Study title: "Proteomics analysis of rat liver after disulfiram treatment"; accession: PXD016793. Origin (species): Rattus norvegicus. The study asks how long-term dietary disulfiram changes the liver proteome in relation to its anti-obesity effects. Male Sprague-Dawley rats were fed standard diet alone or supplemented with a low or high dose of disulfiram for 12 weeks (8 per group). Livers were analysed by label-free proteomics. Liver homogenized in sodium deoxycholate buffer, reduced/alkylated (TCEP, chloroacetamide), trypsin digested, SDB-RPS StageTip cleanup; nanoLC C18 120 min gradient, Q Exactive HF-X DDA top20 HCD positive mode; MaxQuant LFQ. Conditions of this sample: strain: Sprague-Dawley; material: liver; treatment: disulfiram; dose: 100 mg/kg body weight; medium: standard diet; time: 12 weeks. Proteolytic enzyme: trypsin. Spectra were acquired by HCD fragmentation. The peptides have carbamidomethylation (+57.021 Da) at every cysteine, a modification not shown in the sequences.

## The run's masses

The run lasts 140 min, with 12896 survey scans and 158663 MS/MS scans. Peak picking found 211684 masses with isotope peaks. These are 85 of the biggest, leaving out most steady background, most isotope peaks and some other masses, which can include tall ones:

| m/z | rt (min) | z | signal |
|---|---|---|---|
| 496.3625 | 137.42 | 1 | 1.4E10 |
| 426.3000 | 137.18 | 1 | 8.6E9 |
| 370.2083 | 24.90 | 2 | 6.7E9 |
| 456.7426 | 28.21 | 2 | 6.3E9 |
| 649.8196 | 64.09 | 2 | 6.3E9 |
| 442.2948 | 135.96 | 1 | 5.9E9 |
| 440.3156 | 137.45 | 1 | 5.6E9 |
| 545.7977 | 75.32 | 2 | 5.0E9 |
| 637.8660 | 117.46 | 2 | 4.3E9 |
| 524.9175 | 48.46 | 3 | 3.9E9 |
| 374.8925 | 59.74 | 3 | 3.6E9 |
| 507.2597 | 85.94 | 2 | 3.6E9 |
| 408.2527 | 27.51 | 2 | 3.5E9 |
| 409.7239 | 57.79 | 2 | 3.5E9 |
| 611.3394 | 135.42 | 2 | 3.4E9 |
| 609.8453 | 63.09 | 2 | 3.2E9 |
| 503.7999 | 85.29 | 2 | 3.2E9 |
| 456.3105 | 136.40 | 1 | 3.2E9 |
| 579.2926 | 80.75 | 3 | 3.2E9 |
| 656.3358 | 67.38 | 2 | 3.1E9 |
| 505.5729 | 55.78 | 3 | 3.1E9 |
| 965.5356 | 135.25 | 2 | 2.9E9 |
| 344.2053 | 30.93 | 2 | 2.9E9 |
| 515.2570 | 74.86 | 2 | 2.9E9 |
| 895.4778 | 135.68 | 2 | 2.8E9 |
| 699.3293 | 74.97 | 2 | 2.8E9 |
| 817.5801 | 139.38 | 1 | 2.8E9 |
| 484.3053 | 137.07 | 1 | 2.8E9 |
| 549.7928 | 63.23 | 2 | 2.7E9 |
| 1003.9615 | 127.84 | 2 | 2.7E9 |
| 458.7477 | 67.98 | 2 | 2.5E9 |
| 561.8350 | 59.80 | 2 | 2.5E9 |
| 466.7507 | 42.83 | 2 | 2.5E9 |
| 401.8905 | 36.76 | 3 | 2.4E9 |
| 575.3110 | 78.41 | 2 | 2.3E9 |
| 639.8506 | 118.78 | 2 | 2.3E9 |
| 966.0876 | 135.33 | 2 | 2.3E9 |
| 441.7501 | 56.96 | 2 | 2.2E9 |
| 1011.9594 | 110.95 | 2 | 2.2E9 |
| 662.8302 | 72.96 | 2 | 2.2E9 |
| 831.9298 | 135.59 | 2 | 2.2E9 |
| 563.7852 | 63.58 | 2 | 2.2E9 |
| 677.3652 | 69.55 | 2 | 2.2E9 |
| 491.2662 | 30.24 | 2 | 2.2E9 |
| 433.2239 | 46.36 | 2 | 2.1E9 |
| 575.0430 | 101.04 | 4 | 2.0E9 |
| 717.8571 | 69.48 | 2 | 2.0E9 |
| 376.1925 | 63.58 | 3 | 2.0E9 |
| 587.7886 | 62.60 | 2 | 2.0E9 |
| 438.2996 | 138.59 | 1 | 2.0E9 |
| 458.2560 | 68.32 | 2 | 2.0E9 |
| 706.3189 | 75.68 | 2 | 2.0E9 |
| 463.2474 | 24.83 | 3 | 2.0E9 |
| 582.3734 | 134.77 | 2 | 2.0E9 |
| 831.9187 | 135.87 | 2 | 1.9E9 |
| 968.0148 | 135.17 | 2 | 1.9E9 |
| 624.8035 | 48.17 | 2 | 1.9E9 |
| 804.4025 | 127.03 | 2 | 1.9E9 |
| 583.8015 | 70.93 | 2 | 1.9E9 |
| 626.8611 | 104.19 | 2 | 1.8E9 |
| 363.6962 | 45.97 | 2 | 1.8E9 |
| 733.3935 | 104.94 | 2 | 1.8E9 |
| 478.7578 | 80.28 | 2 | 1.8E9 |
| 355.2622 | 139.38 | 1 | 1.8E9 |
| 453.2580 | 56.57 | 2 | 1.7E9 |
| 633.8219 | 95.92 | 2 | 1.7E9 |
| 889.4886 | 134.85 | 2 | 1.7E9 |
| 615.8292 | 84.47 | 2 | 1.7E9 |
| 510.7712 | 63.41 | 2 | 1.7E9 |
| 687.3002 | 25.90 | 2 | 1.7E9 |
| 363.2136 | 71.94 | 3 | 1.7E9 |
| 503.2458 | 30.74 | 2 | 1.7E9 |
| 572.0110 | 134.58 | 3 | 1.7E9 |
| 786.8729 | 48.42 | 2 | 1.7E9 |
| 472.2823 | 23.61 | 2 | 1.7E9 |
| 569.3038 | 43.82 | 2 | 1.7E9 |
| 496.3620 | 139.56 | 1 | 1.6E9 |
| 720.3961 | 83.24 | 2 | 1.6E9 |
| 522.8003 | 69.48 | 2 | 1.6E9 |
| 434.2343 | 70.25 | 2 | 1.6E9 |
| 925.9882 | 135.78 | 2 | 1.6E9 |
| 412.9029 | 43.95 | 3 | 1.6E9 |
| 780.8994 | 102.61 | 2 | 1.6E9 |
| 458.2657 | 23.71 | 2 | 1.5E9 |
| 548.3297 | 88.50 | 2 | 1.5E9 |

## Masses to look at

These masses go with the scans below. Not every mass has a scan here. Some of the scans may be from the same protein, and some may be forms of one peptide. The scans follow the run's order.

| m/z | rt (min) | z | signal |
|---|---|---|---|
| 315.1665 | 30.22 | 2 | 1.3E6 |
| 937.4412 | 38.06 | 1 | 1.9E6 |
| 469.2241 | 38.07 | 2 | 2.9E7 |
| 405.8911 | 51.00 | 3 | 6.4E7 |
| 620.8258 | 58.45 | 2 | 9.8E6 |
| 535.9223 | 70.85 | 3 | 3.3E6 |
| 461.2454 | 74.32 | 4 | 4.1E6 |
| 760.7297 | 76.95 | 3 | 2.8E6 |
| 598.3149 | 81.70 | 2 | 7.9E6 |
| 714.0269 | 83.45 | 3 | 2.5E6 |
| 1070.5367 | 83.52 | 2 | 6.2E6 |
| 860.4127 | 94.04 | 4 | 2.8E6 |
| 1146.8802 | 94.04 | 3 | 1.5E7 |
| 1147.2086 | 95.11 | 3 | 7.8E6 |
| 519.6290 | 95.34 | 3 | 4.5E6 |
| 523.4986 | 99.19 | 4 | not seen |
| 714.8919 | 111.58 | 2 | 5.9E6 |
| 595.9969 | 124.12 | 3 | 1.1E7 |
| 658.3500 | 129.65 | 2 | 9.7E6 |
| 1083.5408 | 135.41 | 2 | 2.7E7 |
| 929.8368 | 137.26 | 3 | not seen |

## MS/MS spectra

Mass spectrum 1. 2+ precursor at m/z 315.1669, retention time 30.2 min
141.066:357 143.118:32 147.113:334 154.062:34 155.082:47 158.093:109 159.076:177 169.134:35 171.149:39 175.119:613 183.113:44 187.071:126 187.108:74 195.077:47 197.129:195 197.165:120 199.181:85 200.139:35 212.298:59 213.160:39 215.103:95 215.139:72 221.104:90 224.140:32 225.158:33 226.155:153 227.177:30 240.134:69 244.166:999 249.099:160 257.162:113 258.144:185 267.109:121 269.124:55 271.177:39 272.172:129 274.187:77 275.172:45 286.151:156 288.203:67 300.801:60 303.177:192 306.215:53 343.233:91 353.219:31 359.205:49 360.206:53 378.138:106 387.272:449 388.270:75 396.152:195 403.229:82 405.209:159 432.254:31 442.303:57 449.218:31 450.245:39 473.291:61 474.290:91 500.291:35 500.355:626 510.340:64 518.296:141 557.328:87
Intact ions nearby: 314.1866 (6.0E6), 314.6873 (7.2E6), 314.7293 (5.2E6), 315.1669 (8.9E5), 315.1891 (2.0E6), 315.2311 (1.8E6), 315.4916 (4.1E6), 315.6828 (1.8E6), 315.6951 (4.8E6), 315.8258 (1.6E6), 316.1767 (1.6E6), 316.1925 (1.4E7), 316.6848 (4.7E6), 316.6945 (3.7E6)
Peak identities: none
Peptide candidates: unidentified

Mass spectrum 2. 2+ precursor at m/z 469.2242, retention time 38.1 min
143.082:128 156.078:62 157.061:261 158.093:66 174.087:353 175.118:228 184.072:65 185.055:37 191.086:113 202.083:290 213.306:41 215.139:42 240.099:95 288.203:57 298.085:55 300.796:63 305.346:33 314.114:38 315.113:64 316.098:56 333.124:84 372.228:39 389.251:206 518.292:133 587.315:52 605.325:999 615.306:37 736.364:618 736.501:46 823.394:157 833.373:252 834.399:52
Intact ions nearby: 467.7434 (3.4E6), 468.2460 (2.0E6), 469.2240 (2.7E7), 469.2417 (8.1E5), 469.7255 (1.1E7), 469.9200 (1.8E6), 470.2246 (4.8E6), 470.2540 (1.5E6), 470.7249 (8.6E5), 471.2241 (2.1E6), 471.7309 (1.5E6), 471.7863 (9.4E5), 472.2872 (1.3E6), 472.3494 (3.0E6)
Peak identities: 175.118: y1, 288.203: y2, 389.251: y3, 518.292: y4, 605.325: y5, 736.364: y6, 823.394: y7, 202.083: b2, 333.124: b3, 158.093: y1-NH3, 372.228: y3-NH3, 587.315: y5-H2O, 184.072: b2-H2O, 185.055: b2-NH3, 315.113: b3-H2O, 316.098: b3-NH3, 174.087: a2, 215.139: TL internal
Peptide candidates:
#1 NSMSETLR (firm, 99%)
From: a variant or close relative of Protein ERGIC-53 (Lman1, Q62902)

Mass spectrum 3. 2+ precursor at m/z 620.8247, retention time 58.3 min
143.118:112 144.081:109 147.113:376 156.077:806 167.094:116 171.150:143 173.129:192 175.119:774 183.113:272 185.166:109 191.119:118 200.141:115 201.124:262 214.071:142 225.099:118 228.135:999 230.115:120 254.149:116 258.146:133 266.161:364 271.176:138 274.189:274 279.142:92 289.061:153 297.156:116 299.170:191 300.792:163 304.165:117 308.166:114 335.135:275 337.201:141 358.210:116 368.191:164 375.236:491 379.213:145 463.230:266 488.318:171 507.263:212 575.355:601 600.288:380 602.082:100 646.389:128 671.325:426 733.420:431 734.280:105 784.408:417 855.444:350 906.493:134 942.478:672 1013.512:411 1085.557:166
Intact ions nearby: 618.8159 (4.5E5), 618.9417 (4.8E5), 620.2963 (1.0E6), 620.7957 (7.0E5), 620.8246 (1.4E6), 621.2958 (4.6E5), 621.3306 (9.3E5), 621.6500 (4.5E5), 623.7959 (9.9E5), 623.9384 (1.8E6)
Peak identities: none
Peptide candidates: none found

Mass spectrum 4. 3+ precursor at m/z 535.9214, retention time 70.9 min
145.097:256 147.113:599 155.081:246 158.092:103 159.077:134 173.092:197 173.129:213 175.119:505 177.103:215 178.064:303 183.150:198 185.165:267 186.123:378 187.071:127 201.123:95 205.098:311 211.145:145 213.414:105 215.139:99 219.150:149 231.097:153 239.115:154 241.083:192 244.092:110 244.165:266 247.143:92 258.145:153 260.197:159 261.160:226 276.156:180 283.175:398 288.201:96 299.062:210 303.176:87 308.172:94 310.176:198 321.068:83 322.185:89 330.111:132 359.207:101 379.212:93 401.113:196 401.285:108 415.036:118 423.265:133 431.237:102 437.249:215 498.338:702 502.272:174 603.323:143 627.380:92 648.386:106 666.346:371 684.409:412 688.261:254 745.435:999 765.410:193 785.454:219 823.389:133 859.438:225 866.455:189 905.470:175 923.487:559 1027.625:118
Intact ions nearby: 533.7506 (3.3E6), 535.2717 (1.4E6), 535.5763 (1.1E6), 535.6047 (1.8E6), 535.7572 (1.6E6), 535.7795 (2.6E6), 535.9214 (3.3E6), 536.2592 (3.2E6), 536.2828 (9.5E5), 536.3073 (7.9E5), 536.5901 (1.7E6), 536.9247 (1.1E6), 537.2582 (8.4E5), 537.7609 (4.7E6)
Peak identities: 175.119: y1, 322.185: y2, 648.386: y5, 745.435: y6, 1027.625: y9, 158.092: y1-NH3, 241.083: b2-H2O, 401.113: b3-H2O, 231.097: a2
Peptide candidates:
#1 EECCPGKPLNVFR (fair, 75%)
#2 none of these (speculative, 25%)
From: Leucine--tRNA ligase, cytoplasmic (Lars1, Q5PPJ6), if the peptide is right

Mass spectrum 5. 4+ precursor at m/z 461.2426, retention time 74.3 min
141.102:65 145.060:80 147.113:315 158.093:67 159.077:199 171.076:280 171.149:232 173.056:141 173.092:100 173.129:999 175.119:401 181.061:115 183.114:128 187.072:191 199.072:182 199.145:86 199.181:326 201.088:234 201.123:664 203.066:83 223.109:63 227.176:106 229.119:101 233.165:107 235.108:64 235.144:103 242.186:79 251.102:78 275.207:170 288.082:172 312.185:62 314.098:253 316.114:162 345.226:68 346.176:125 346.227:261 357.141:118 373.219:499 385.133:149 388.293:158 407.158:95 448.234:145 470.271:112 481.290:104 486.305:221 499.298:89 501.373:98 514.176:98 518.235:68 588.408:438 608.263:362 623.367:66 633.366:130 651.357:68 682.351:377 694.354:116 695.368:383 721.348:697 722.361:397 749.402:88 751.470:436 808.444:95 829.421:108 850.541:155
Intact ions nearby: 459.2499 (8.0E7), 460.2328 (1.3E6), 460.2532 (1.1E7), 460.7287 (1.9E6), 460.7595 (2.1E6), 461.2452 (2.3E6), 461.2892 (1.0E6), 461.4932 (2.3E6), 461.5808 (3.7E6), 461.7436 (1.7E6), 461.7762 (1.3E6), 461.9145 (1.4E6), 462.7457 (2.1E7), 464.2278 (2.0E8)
Peak identities: 147.113: y1, 721.348: y12²⁺, 201.123: b2, 694.354: b12²⁺, 183.114: b2-H2O, 173.129: a2
Peptide candidates:
#1 TVTVKEDQVMQQNPPK (tentative, 40%)
#2 none of these (tentative, 60%)
From: Myosin-7 (Myh7, P02564) (or a close relative), if the peptide is right

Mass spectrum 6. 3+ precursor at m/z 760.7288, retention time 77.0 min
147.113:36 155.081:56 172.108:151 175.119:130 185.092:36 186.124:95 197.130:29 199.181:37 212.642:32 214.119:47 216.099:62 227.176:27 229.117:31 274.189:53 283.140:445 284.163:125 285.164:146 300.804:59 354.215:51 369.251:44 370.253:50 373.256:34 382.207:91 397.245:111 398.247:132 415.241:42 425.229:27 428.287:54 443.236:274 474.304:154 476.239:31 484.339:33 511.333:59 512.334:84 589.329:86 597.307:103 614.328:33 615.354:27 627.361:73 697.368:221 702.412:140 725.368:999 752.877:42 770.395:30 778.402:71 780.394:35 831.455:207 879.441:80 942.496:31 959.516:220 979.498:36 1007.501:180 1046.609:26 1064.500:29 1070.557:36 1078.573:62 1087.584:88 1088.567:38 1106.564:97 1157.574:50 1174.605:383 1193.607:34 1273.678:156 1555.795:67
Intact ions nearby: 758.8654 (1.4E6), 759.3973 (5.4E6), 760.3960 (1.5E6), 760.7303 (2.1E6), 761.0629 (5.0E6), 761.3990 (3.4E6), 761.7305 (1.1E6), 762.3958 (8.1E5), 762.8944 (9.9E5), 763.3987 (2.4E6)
Peak identities: 175.119: y1, 274.189: y2, 373.256: y3, 474.304: y4, 589.329: y5, 702.412: y6, 831.455: y7, 959.516: y8, 1087.584: y9, 1174.605: y10, 1273.678: y11, 1555.795: y14, 778.402: y14²⁺, 285.164: b3, 443.236: b5, 597.307: b7, 725.368: b8, 879.441: b10, 1007.501: b11, 1106.564: b12, 1193.607: b13, 942.496: y8-NH3, 1070.557: y9-NH3, 1157.574: y10-NH3, 425.229: b5-H2O, 1088.567: b12-H2O, 415.241: a5, 697.368: a8, 1078.573: a12, 155.081: PG internal, 216.099: SQ internal, 229.117: LD internal, 283.140: PGQ internal, 382.207: PGQV internal
Peptide candidates:
#1 RGAGTPGQPGQVSQQELDTVVR (firm, 99%)
From: Protein ERGIC-53 (Lman1, Q62902)

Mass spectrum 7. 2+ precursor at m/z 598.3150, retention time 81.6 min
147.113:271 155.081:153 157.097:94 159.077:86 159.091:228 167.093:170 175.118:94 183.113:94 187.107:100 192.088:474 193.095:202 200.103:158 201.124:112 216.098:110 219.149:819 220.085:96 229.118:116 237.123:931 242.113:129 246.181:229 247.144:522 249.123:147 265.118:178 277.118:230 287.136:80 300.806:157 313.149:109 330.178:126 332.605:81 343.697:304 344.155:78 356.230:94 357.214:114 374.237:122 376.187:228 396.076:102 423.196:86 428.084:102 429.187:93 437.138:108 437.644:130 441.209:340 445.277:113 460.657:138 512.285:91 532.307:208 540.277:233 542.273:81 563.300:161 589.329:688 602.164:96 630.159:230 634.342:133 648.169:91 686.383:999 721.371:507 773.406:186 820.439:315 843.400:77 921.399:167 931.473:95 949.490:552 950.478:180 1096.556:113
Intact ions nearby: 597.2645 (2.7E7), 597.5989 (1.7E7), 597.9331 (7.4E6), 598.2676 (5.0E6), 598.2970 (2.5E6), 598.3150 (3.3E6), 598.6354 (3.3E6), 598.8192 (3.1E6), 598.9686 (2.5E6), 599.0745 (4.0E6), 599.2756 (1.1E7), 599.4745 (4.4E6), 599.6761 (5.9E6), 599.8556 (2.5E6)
Peak identities: 147.113: y1, 563.300: y5, 634.342: y6, 721.371: y7, 820.439: y8, 949.490: y9, 1096.556: y10, 247.144: b2, 376.187: b3, 931.473: y9-H2O, 219.149: a2
Peptide candidates:
#1 VFEVSASSLEK (firm, 99%)
From: Leucine--tRNA ligase, cytoplasmic (Lars1, Q5PPJ6)

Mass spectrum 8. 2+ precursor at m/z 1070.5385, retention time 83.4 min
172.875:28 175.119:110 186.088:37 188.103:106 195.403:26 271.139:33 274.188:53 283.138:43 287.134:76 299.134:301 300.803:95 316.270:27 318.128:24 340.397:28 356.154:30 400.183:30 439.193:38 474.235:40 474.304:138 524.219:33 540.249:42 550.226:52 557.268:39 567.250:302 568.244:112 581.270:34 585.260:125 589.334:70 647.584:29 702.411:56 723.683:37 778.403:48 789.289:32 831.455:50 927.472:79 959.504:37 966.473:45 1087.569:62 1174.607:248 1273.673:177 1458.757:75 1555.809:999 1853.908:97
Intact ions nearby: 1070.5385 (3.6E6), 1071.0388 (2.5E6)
Compared with scan 6, the neutral mass is about 140.10 Da lighter. Shared peaks include that scan's y6, y7, y8, y9, y10, y11, y14 and y14²⁺. Moved by the same mass: scan 6's b8 to 585.260 (b7 here), b12 to 966.473 (b11 here).
Peak identities: 175.119: y1, 274.188: y2, 474.304: y4, 589.334: y5, 702.411: y6, 831.455: y7, 959.504: y8, 1087.569: y9, 1174.607: y10, 1273.673: y11, 1458.757: y13, 1555.809: y14, 778.403: y14²⁺, 927.472: y17²⁺, 186.088: b3, 287.134: b4, 400.183: b5, 585.260: b7, 966.473: b11, 439.193: b6-H2O, 567.250: b7-H2O, 568.244: b7-NH3, 557.268: a7, 283.138: GQP internal, 299.134: P[Oxidation]GQ internal, 581.270: P[Oxidation]GQPGQ internal
Peptide candidates:
#1 GAGTP[Oxidation]GQPGQVSQQELDTVVR (good, 90%)
From: Protein ERGIC-53 (Lman1, Q62902)

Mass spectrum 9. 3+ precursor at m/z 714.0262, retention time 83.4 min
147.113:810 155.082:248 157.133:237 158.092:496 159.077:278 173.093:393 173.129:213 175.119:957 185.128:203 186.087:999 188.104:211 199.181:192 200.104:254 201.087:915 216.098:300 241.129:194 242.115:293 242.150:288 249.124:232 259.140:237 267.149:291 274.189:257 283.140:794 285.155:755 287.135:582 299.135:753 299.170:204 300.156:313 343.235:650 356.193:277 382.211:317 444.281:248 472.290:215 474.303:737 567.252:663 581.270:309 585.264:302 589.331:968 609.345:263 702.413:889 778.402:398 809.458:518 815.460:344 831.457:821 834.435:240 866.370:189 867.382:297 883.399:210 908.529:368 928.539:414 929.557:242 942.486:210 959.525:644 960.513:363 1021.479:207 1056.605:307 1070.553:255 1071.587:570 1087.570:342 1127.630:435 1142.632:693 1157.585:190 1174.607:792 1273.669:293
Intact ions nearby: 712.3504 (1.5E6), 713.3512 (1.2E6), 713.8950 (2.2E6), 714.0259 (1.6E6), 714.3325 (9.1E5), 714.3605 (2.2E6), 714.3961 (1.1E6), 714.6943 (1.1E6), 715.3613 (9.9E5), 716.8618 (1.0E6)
The same neutral mass as scan 8, in a different charge state and at about the same time. The peaks in common include scan 8's y5, y6, y7, y8, y9, y10, y11 and y14²⁺.
Peak identities: 175.119: y1, 274.189: y2, 474.303: y4, 589.331: y5, 702.413: y6, 831.457: y7, 959.525: y8, 1087.570: y9, 1174.607: y10, 1273.669: y11, 778.402: y14²⁺, 186.087: b3, 287.135: b4, 585.264: b7, 942.486: y8-NH3, 1070.553: y9-NH3, 1157.585: y10-NH3, 567.252: b7-H2O, 158.092: a3, 259.140: a4, 155.082: PG internal, 159.077: GT internal, 188.104: SQ-CO internal, 216.098: SQ internal, 283.140: GQP internal, 285.155: GQV internal, 299.135: P[Oxidation]GQ internal, 382.211: PGQV internal, 581.270: P[Oxidation]GQPGQ internal
Peptide candidates:
#1 GAGTP[Oxidation]GQPGQVSQQELDTVVR (fair, 70%)
#2 none of these (speculative, 30%)
From: Protein ERGIC-53 (Lman1, Q62902), if the peptide is right

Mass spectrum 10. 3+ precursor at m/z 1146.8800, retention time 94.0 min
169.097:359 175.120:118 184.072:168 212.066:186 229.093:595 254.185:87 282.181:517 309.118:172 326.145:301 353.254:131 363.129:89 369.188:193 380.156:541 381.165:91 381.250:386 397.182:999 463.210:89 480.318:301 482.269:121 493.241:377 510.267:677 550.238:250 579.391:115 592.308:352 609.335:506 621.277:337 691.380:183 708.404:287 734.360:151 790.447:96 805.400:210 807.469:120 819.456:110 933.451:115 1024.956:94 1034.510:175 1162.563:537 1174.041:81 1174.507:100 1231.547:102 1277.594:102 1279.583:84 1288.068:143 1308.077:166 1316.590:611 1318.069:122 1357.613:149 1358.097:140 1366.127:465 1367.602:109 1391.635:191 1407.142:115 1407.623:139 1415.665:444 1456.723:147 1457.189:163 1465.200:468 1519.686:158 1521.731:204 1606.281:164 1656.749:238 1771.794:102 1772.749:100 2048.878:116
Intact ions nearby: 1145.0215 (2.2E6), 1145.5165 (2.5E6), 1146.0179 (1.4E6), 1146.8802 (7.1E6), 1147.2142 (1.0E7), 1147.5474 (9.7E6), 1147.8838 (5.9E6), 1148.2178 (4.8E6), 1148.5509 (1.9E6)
Peak identities: 175.120: y1, 463.210: y3, 550.238: y4, 621.277: y5, 734.360: y6, 805.400: y7, 933.451: y8, 1034.510: y9, 1162.563: y11, 1277.594: y12, 1391.635: y13, 1519.686: y14, 1656.749: y15, 1771.794: y16, 2048.878: y18, 1024.956: y18²⁺, 1174.041: y21²⁺, 1288.068: y23²⁺, 1316.590: y24²⁺, 1366.127: y25²⁺, 1415.665: y26²⁺, 1465.200: y27²⁺, 1521.731: y28²⁺, 229.093: b2, 326.145: b3, 397.182: b4, 510.267: b5, 609.335: b6, 708.404: b7, 807.469: b8, 1308.077: y24-NH3²⁺, 1357.613: y25-NH3²⁺, 1407.142: y26-NH3²⁺, 212.066: b2-NH3, 309.118: b3-NH3, 380.156: b4-NH3, 493.241: b5-NH3, 592.308: b6-NH3, 691.380: b7-NH3, 790.447: b8-NH3, 369.188: a4, 482.269: a5, 169.097: PA internal, 282.181: PAI internal, 381.250: PAIV internal, 480.318: PAIVV internal, 579.391: PAIVVV internal
Peptide candidates:
#1 NNPAIVVVGNNGQINYDHQNDGATQALASCQR (firm, 99%)
From: Protein ERGIC-53 (Lman1, Q62902)

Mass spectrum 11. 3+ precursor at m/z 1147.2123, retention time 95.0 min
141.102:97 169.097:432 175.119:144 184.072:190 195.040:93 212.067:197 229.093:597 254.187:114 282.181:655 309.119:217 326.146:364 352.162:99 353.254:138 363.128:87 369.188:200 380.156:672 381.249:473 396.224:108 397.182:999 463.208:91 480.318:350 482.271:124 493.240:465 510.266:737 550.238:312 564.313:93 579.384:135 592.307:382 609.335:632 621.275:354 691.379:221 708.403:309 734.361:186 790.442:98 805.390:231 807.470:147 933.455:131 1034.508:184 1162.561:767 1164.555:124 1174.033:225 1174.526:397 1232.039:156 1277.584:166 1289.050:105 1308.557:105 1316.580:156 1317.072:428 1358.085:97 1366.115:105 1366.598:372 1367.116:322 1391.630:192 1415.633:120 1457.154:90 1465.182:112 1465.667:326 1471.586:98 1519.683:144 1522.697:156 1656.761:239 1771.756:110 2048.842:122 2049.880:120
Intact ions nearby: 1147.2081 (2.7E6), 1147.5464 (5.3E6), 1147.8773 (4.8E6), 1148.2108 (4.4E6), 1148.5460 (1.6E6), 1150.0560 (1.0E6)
Peak identities: 175.119: y1, 463.208: y3, 550.238: y4, 621.275: y5, 734.361: y6, 805.390: y7, 933.455: y8, 1034.508: y9, 1162.561: y11, 1277.584: y12, 1391.630: y13, 1519.683: y14, 1656.761: y15, 1174.033: y21²⁺, 1316.580: y24²⁺, 1366.115: y25²⁺, 1465.182: y27²⁺, 229.093: b2, 326.146: b3, 397.182: b4, 510.266: b5, 609.335: b6, 708.403: b7, 807.470: b8, 212.067: b2-NH3, 309.119: b3-NH3, 380.156: b4-NH3, 493.240: b5-NH3, 592.307: b6-NH3, 691.379: b7-NH3, 790.442: b8-NH3, 369.188: a4, 482.271: a5, 141.102: PA-CO internal, 169.097: PA internal, 282.181: PAI internal, 381.249: PAIV internal, 396.224: NPAI internal, 480.318: PAIVV internal, 579.384: PAIVVV internal, 1174.526: y21²⁺ isotope, 1317.072: y24²⁺ isotope
Peptide candidates:
#1 NNPAIVVVGNNGQINYDHQNDGATQALASCQR with an M+1 precursor (tentative, 40%)
#2 NNPAIVVVGNN[Deamidated]GQINYDHQNDGATQALASCQR (speculative, 30%)
#3 NNPAIVVVGNNGQIN[Deamidated]YDHQNDGATQALASCQR (speculative, 10%)
#4 none of these (speculative, 20%)
From: Protein ERGIC-53 (Lman1, Q62902), if the peptide is right

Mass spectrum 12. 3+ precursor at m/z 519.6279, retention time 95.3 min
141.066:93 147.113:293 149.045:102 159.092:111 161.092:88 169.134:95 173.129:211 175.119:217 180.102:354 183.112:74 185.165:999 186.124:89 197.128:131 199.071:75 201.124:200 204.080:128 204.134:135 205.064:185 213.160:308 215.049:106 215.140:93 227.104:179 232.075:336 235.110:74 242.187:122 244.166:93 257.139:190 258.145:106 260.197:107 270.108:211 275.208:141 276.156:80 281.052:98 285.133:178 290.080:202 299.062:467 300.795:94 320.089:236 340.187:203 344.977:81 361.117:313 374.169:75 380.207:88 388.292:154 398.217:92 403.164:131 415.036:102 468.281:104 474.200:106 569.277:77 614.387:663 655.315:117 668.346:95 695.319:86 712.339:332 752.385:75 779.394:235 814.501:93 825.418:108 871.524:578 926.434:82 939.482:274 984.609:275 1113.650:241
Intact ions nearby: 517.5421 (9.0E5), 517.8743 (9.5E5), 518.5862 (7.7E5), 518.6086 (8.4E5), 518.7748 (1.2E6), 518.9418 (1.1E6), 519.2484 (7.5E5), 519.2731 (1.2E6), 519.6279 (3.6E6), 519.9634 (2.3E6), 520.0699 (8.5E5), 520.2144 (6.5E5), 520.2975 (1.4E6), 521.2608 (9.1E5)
Peak identities: 147.113: y1, 275.208: y2, 388.292: y3, 614.387: y5, 814.501: y7, 871.524: y8, 984.609: y9, 1113.650: y10, 213.160: b2, 668.346: b6-H2O, 185.165: a2, 258.145: LGS internal, 340.187: LPE internal, 361.117: ACE internal, 403.164: CEL internal, 468.281: PELK internal, 474.200: IACE internal
Peptide candidates:
#1 VIACELGSLPELKK (firm, 99%)
From: Leucine--tRNA ligase, cytoplasmic (Lars1, Q5PPJ6)

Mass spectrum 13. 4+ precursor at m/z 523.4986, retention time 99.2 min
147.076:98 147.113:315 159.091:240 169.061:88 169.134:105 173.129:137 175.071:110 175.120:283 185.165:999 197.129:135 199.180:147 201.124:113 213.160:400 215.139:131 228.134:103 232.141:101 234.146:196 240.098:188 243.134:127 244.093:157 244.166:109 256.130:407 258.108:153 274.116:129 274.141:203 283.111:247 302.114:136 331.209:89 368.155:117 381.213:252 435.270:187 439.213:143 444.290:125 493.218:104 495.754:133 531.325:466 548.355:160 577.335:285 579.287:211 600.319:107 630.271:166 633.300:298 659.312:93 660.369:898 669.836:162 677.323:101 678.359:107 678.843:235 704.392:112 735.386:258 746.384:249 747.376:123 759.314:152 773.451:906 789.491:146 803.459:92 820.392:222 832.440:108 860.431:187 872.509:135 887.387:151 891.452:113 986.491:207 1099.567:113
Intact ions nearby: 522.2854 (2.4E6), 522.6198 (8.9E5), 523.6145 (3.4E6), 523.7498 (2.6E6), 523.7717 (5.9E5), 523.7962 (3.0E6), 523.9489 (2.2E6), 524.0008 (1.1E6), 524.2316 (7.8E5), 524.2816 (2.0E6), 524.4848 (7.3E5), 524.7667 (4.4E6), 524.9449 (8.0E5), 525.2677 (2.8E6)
Peak identities: 175.120: y1, 493.218: y4, 630.271: y5, 759.314: y6, 887.387: y7, 677.323: b6, 659.312: b6-H2O, 159.091: immonium W
Peptide candidates:
#1 KNFEASLDWLQEHACSR (good, 90%)
From: Leucine--tRNA ligase, cytoplasmic (Lars1, Q5PPJ6)
Looks chimeric with: SSVLESLVGR (2+, m/z 523.80): 175.071: b2, 232.141: y2, 274.141: b3, 331.209: y3, 444.290: y4, 531.325: y5, 660.369: y6, 773.451: y7

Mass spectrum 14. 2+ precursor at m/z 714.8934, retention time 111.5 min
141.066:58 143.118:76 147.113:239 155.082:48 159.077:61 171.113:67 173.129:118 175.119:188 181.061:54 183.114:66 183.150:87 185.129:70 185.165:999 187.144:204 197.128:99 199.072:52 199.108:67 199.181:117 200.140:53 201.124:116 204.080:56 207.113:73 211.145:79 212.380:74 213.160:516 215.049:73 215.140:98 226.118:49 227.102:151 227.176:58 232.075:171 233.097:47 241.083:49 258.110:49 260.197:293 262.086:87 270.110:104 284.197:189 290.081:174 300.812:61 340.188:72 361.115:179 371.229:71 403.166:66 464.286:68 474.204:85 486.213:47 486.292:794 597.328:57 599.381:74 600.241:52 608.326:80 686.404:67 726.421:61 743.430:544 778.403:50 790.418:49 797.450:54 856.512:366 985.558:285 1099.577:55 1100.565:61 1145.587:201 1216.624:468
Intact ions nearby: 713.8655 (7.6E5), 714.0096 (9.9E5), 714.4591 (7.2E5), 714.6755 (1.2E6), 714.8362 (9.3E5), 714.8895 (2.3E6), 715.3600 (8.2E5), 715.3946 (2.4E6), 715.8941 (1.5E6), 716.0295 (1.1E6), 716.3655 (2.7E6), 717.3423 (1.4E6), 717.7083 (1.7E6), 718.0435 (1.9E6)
Compared with scan 12, the neutral mass is about 128.09 Da lighter. The peaks in common include that scan's b2 and y1. Moved by the same mass: scan 12's y3 to 260.197 (y2 here), y5 to 486.292 (y4 here), y7 to 686.404 (y6 here), y8 to 743.430 (y7 here), y9 to 856.512 (y8 here).
Peak identities: 147.113: y1, 260.197: y2, 486.292: y4, 599.381: y5, 686.404: y6, 743.430: y7, 856.512: y8, 985.558: y9, 1145.587: y10, 1216.624: y11, 213.160: b2, 284.197: b3, 371.229: y3-H2O, 185.165: a2, 143.118: LG-CO internal, 171.113: LG internal, 173.129: SL-CO internal, 183.114: SL-H2O internal, 183.150: LP-CO internal, 185.129: IA internal, 199.108: PE-CO internal, 201.124: SL internal, 204.080: AC-CO internal, 211.145: LP internal, 227.102: PE internal, 232.075: AC internal, 262.086: CE-CO internal, 290.081: CE internal, 340.188: LPE internal, 361.115: ACE internal, 403.166: CEL internal, 474.204: IACE internal
Peptide candidates:
#1 VIACELGSLPELK (firm, 99%)
From: Leucine--tRNA ligase, cytoplasmic (Lars1, Q5PPJ6)

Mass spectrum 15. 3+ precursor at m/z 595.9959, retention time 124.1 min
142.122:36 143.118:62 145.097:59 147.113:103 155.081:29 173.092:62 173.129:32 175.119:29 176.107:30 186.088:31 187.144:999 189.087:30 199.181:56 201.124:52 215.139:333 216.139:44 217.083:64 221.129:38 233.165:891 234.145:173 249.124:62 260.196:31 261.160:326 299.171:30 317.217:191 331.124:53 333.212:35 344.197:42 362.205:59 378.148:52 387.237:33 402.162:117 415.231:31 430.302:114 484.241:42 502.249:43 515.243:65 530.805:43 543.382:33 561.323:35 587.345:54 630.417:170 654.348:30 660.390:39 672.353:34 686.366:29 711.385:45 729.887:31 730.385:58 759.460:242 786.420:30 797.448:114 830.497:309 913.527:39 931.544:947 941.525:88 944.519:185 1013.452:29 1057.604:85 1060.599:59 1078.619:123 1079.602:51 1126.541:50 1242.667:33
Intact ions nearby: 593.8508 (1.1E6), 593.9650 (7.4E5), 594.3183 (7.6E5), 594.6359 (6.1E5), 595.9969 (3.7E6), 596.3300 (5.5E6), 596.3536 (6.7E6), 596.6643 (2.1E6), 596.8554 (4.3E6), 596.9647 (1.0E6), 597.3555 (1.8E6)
Peak identities: 147.113: y1, 234.145: y2, 333.212: y3, 561.323: y5, 660.390: y6, 797.448: y7, 944.519: y8, 1057.604: y9, 1242.667: y11, 686.366: y12²⁺, 729.887: y13²⁺, 786.420: y14²⁺, 215.139: b2, 187.144: a2, 299.171: NAI internal, 331.124: SEN internal, 402.162: SENA internal
Peptide candidates:
#1 TLISENAIFHVDLVSK (firm, 99%)
From: Leucine--tRNA ligase, cytoplasmic (Lars1, Q5PPJ6)
Looks chimeric with: LFTAESLIGLK (2+, m/z 596.35): 260.196: y2, 261.160: b2, 317.217: y3, 362.205: b3, 430.302: y4, 543.382: y5, 630.417: y6, 759.460: y7, 830.497: y8, 931.544: y9, 1078.619: y10

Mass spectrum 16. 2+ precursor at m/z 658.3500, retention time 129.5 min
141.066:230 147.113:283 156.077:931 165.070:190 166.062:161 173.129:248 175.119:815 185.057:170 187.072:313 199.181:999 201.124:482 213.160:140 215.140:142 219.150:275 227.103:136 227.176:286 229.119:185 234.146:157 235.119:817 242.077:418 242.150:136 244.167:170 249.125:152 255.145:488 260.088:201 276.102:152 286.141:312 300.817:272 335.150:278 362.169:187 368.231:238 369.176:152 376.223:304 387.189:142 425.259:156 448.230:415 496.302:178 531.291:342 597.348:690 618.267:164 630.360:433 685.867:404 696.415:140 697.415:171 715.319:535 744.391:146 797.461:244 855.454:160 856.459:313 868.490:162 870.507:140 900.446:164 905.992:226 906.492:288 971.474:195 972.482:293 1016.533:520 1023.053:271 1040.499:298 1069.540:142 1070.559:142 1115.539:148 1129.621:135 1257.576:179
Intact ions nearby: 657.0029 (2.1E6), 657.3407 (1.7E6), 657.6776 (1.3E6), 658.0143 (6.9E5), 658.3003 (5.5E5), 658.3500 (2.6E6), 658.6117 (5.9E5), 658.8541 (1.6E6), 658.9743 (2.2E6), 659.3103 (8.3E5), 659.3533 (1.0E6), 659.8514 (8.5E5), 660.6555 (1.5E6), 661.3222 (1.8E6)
Peak identities: 156.077: y1, 255.145: y2, 368.231: y3, 531.291: y4, 630.360: y5, 1016.533: y9, 1129.621: y10, 187.072: b2
Peptide candidates:
#1 ADIGDTIVYLVH (firm, 99%)
From: Leucine--tRNA ligase, cytoplasmic (Lars1, Q5PPJ6)

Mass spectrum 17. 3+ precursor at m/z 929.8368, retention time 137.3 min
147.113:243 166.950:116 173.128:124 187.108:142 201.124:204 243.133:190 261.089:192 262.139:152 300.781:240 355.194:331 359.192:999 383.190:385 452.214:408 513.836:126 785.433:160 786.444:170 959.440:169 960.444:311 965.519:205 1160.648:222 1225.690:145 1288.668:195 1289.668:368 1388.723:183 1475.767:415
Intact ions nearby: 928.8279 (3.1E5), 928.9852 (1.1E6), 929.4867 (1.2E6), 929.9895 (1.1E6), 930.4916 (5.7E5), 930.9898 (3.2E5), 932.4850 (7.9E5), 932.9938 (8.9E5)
Peak identities: none
Peptide candidates: unknown

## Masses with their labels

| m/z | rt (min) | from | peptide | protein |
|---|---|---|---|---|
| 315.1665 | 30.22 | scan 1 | unknown | - |
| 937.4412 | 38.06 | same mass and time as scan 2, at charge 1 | NSMSETLR | a variant or close relative of Lman1 |
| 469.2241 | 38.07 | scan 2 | NSMSETLR | a variant or close relative of Lman1 |
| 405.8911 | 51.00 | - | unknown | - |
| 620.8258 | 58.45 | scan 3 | unknown | - |
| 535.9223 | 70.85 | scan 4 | EECCPGKPLNVFR (uncertain) | Lars1, if the peptide is right |
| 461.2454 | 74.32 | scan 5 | TVTVKEDQVMQQNPPK (only a guess) | Myh7 (or a close relative), if the peptide is right |
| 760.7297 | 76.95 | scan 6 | RGAGTPGQPGQVSQQELDTVVR | Lman1 |
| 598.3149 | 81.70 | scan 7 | VFEVSASSLEK | Lars1 |
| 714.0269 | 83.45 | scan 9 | GAGTP[Oxidation]GQPGQVSQQELDTVVR (uncertain) | Lman1, if the peptide is right |
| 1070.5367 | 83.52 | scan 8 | GAGTP[Oxidation]GQPGQVSQQELDTVVR | Lman1 |
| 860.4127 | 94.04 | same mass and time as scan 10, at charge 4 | NNPAIVVVGNNGQINYDHQNDGATQALASCQR | Lman1 |
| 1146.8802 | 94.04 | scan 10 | NNPAIVVVGNNGQINYDHQNDGATQALASCQR | Lman1 |
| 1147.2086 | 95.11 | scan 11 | NNPAIVVVGNNGQINYDHQNDGATQALASCQR with an M+1 precursor (only a guess) | Lman1, if the peptide is right |
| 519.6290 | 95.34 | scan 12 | VIACELGSLPELKK | Lars1 |
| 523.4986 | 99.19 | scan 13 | KNFEASLDWLQEHACSR | Lars1 |
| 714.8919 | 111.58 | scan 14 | VIACELGSLPELK | Lars1 |
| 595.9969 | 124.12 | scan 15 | TLISENAIFHVDLVSK | Lars1 |
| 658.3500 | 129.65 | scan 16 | ADIGDTIVYLVH | Lars1 |
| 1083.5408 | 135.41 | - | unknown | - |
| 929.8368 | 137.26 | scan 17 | unknown | - |

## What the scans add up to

- Scans 2, 6, 8 and 10: 4 peptides of Protein ERGIC-53 (Lman1, Q62902) or of its close relatives. Scans 9 and 11 may belong here too.
- Scans 7, 12, 13, 14, 15 and 16: 6 peptides of Leucine--tRNA ligase, cytoplasmic (Lars1, Q5PPJ6). These scans cover residues 29-39, 561-577, 973-986, 1141-1156 and 1167-1178 of its 1178 residues. Scan 4 may belong here too.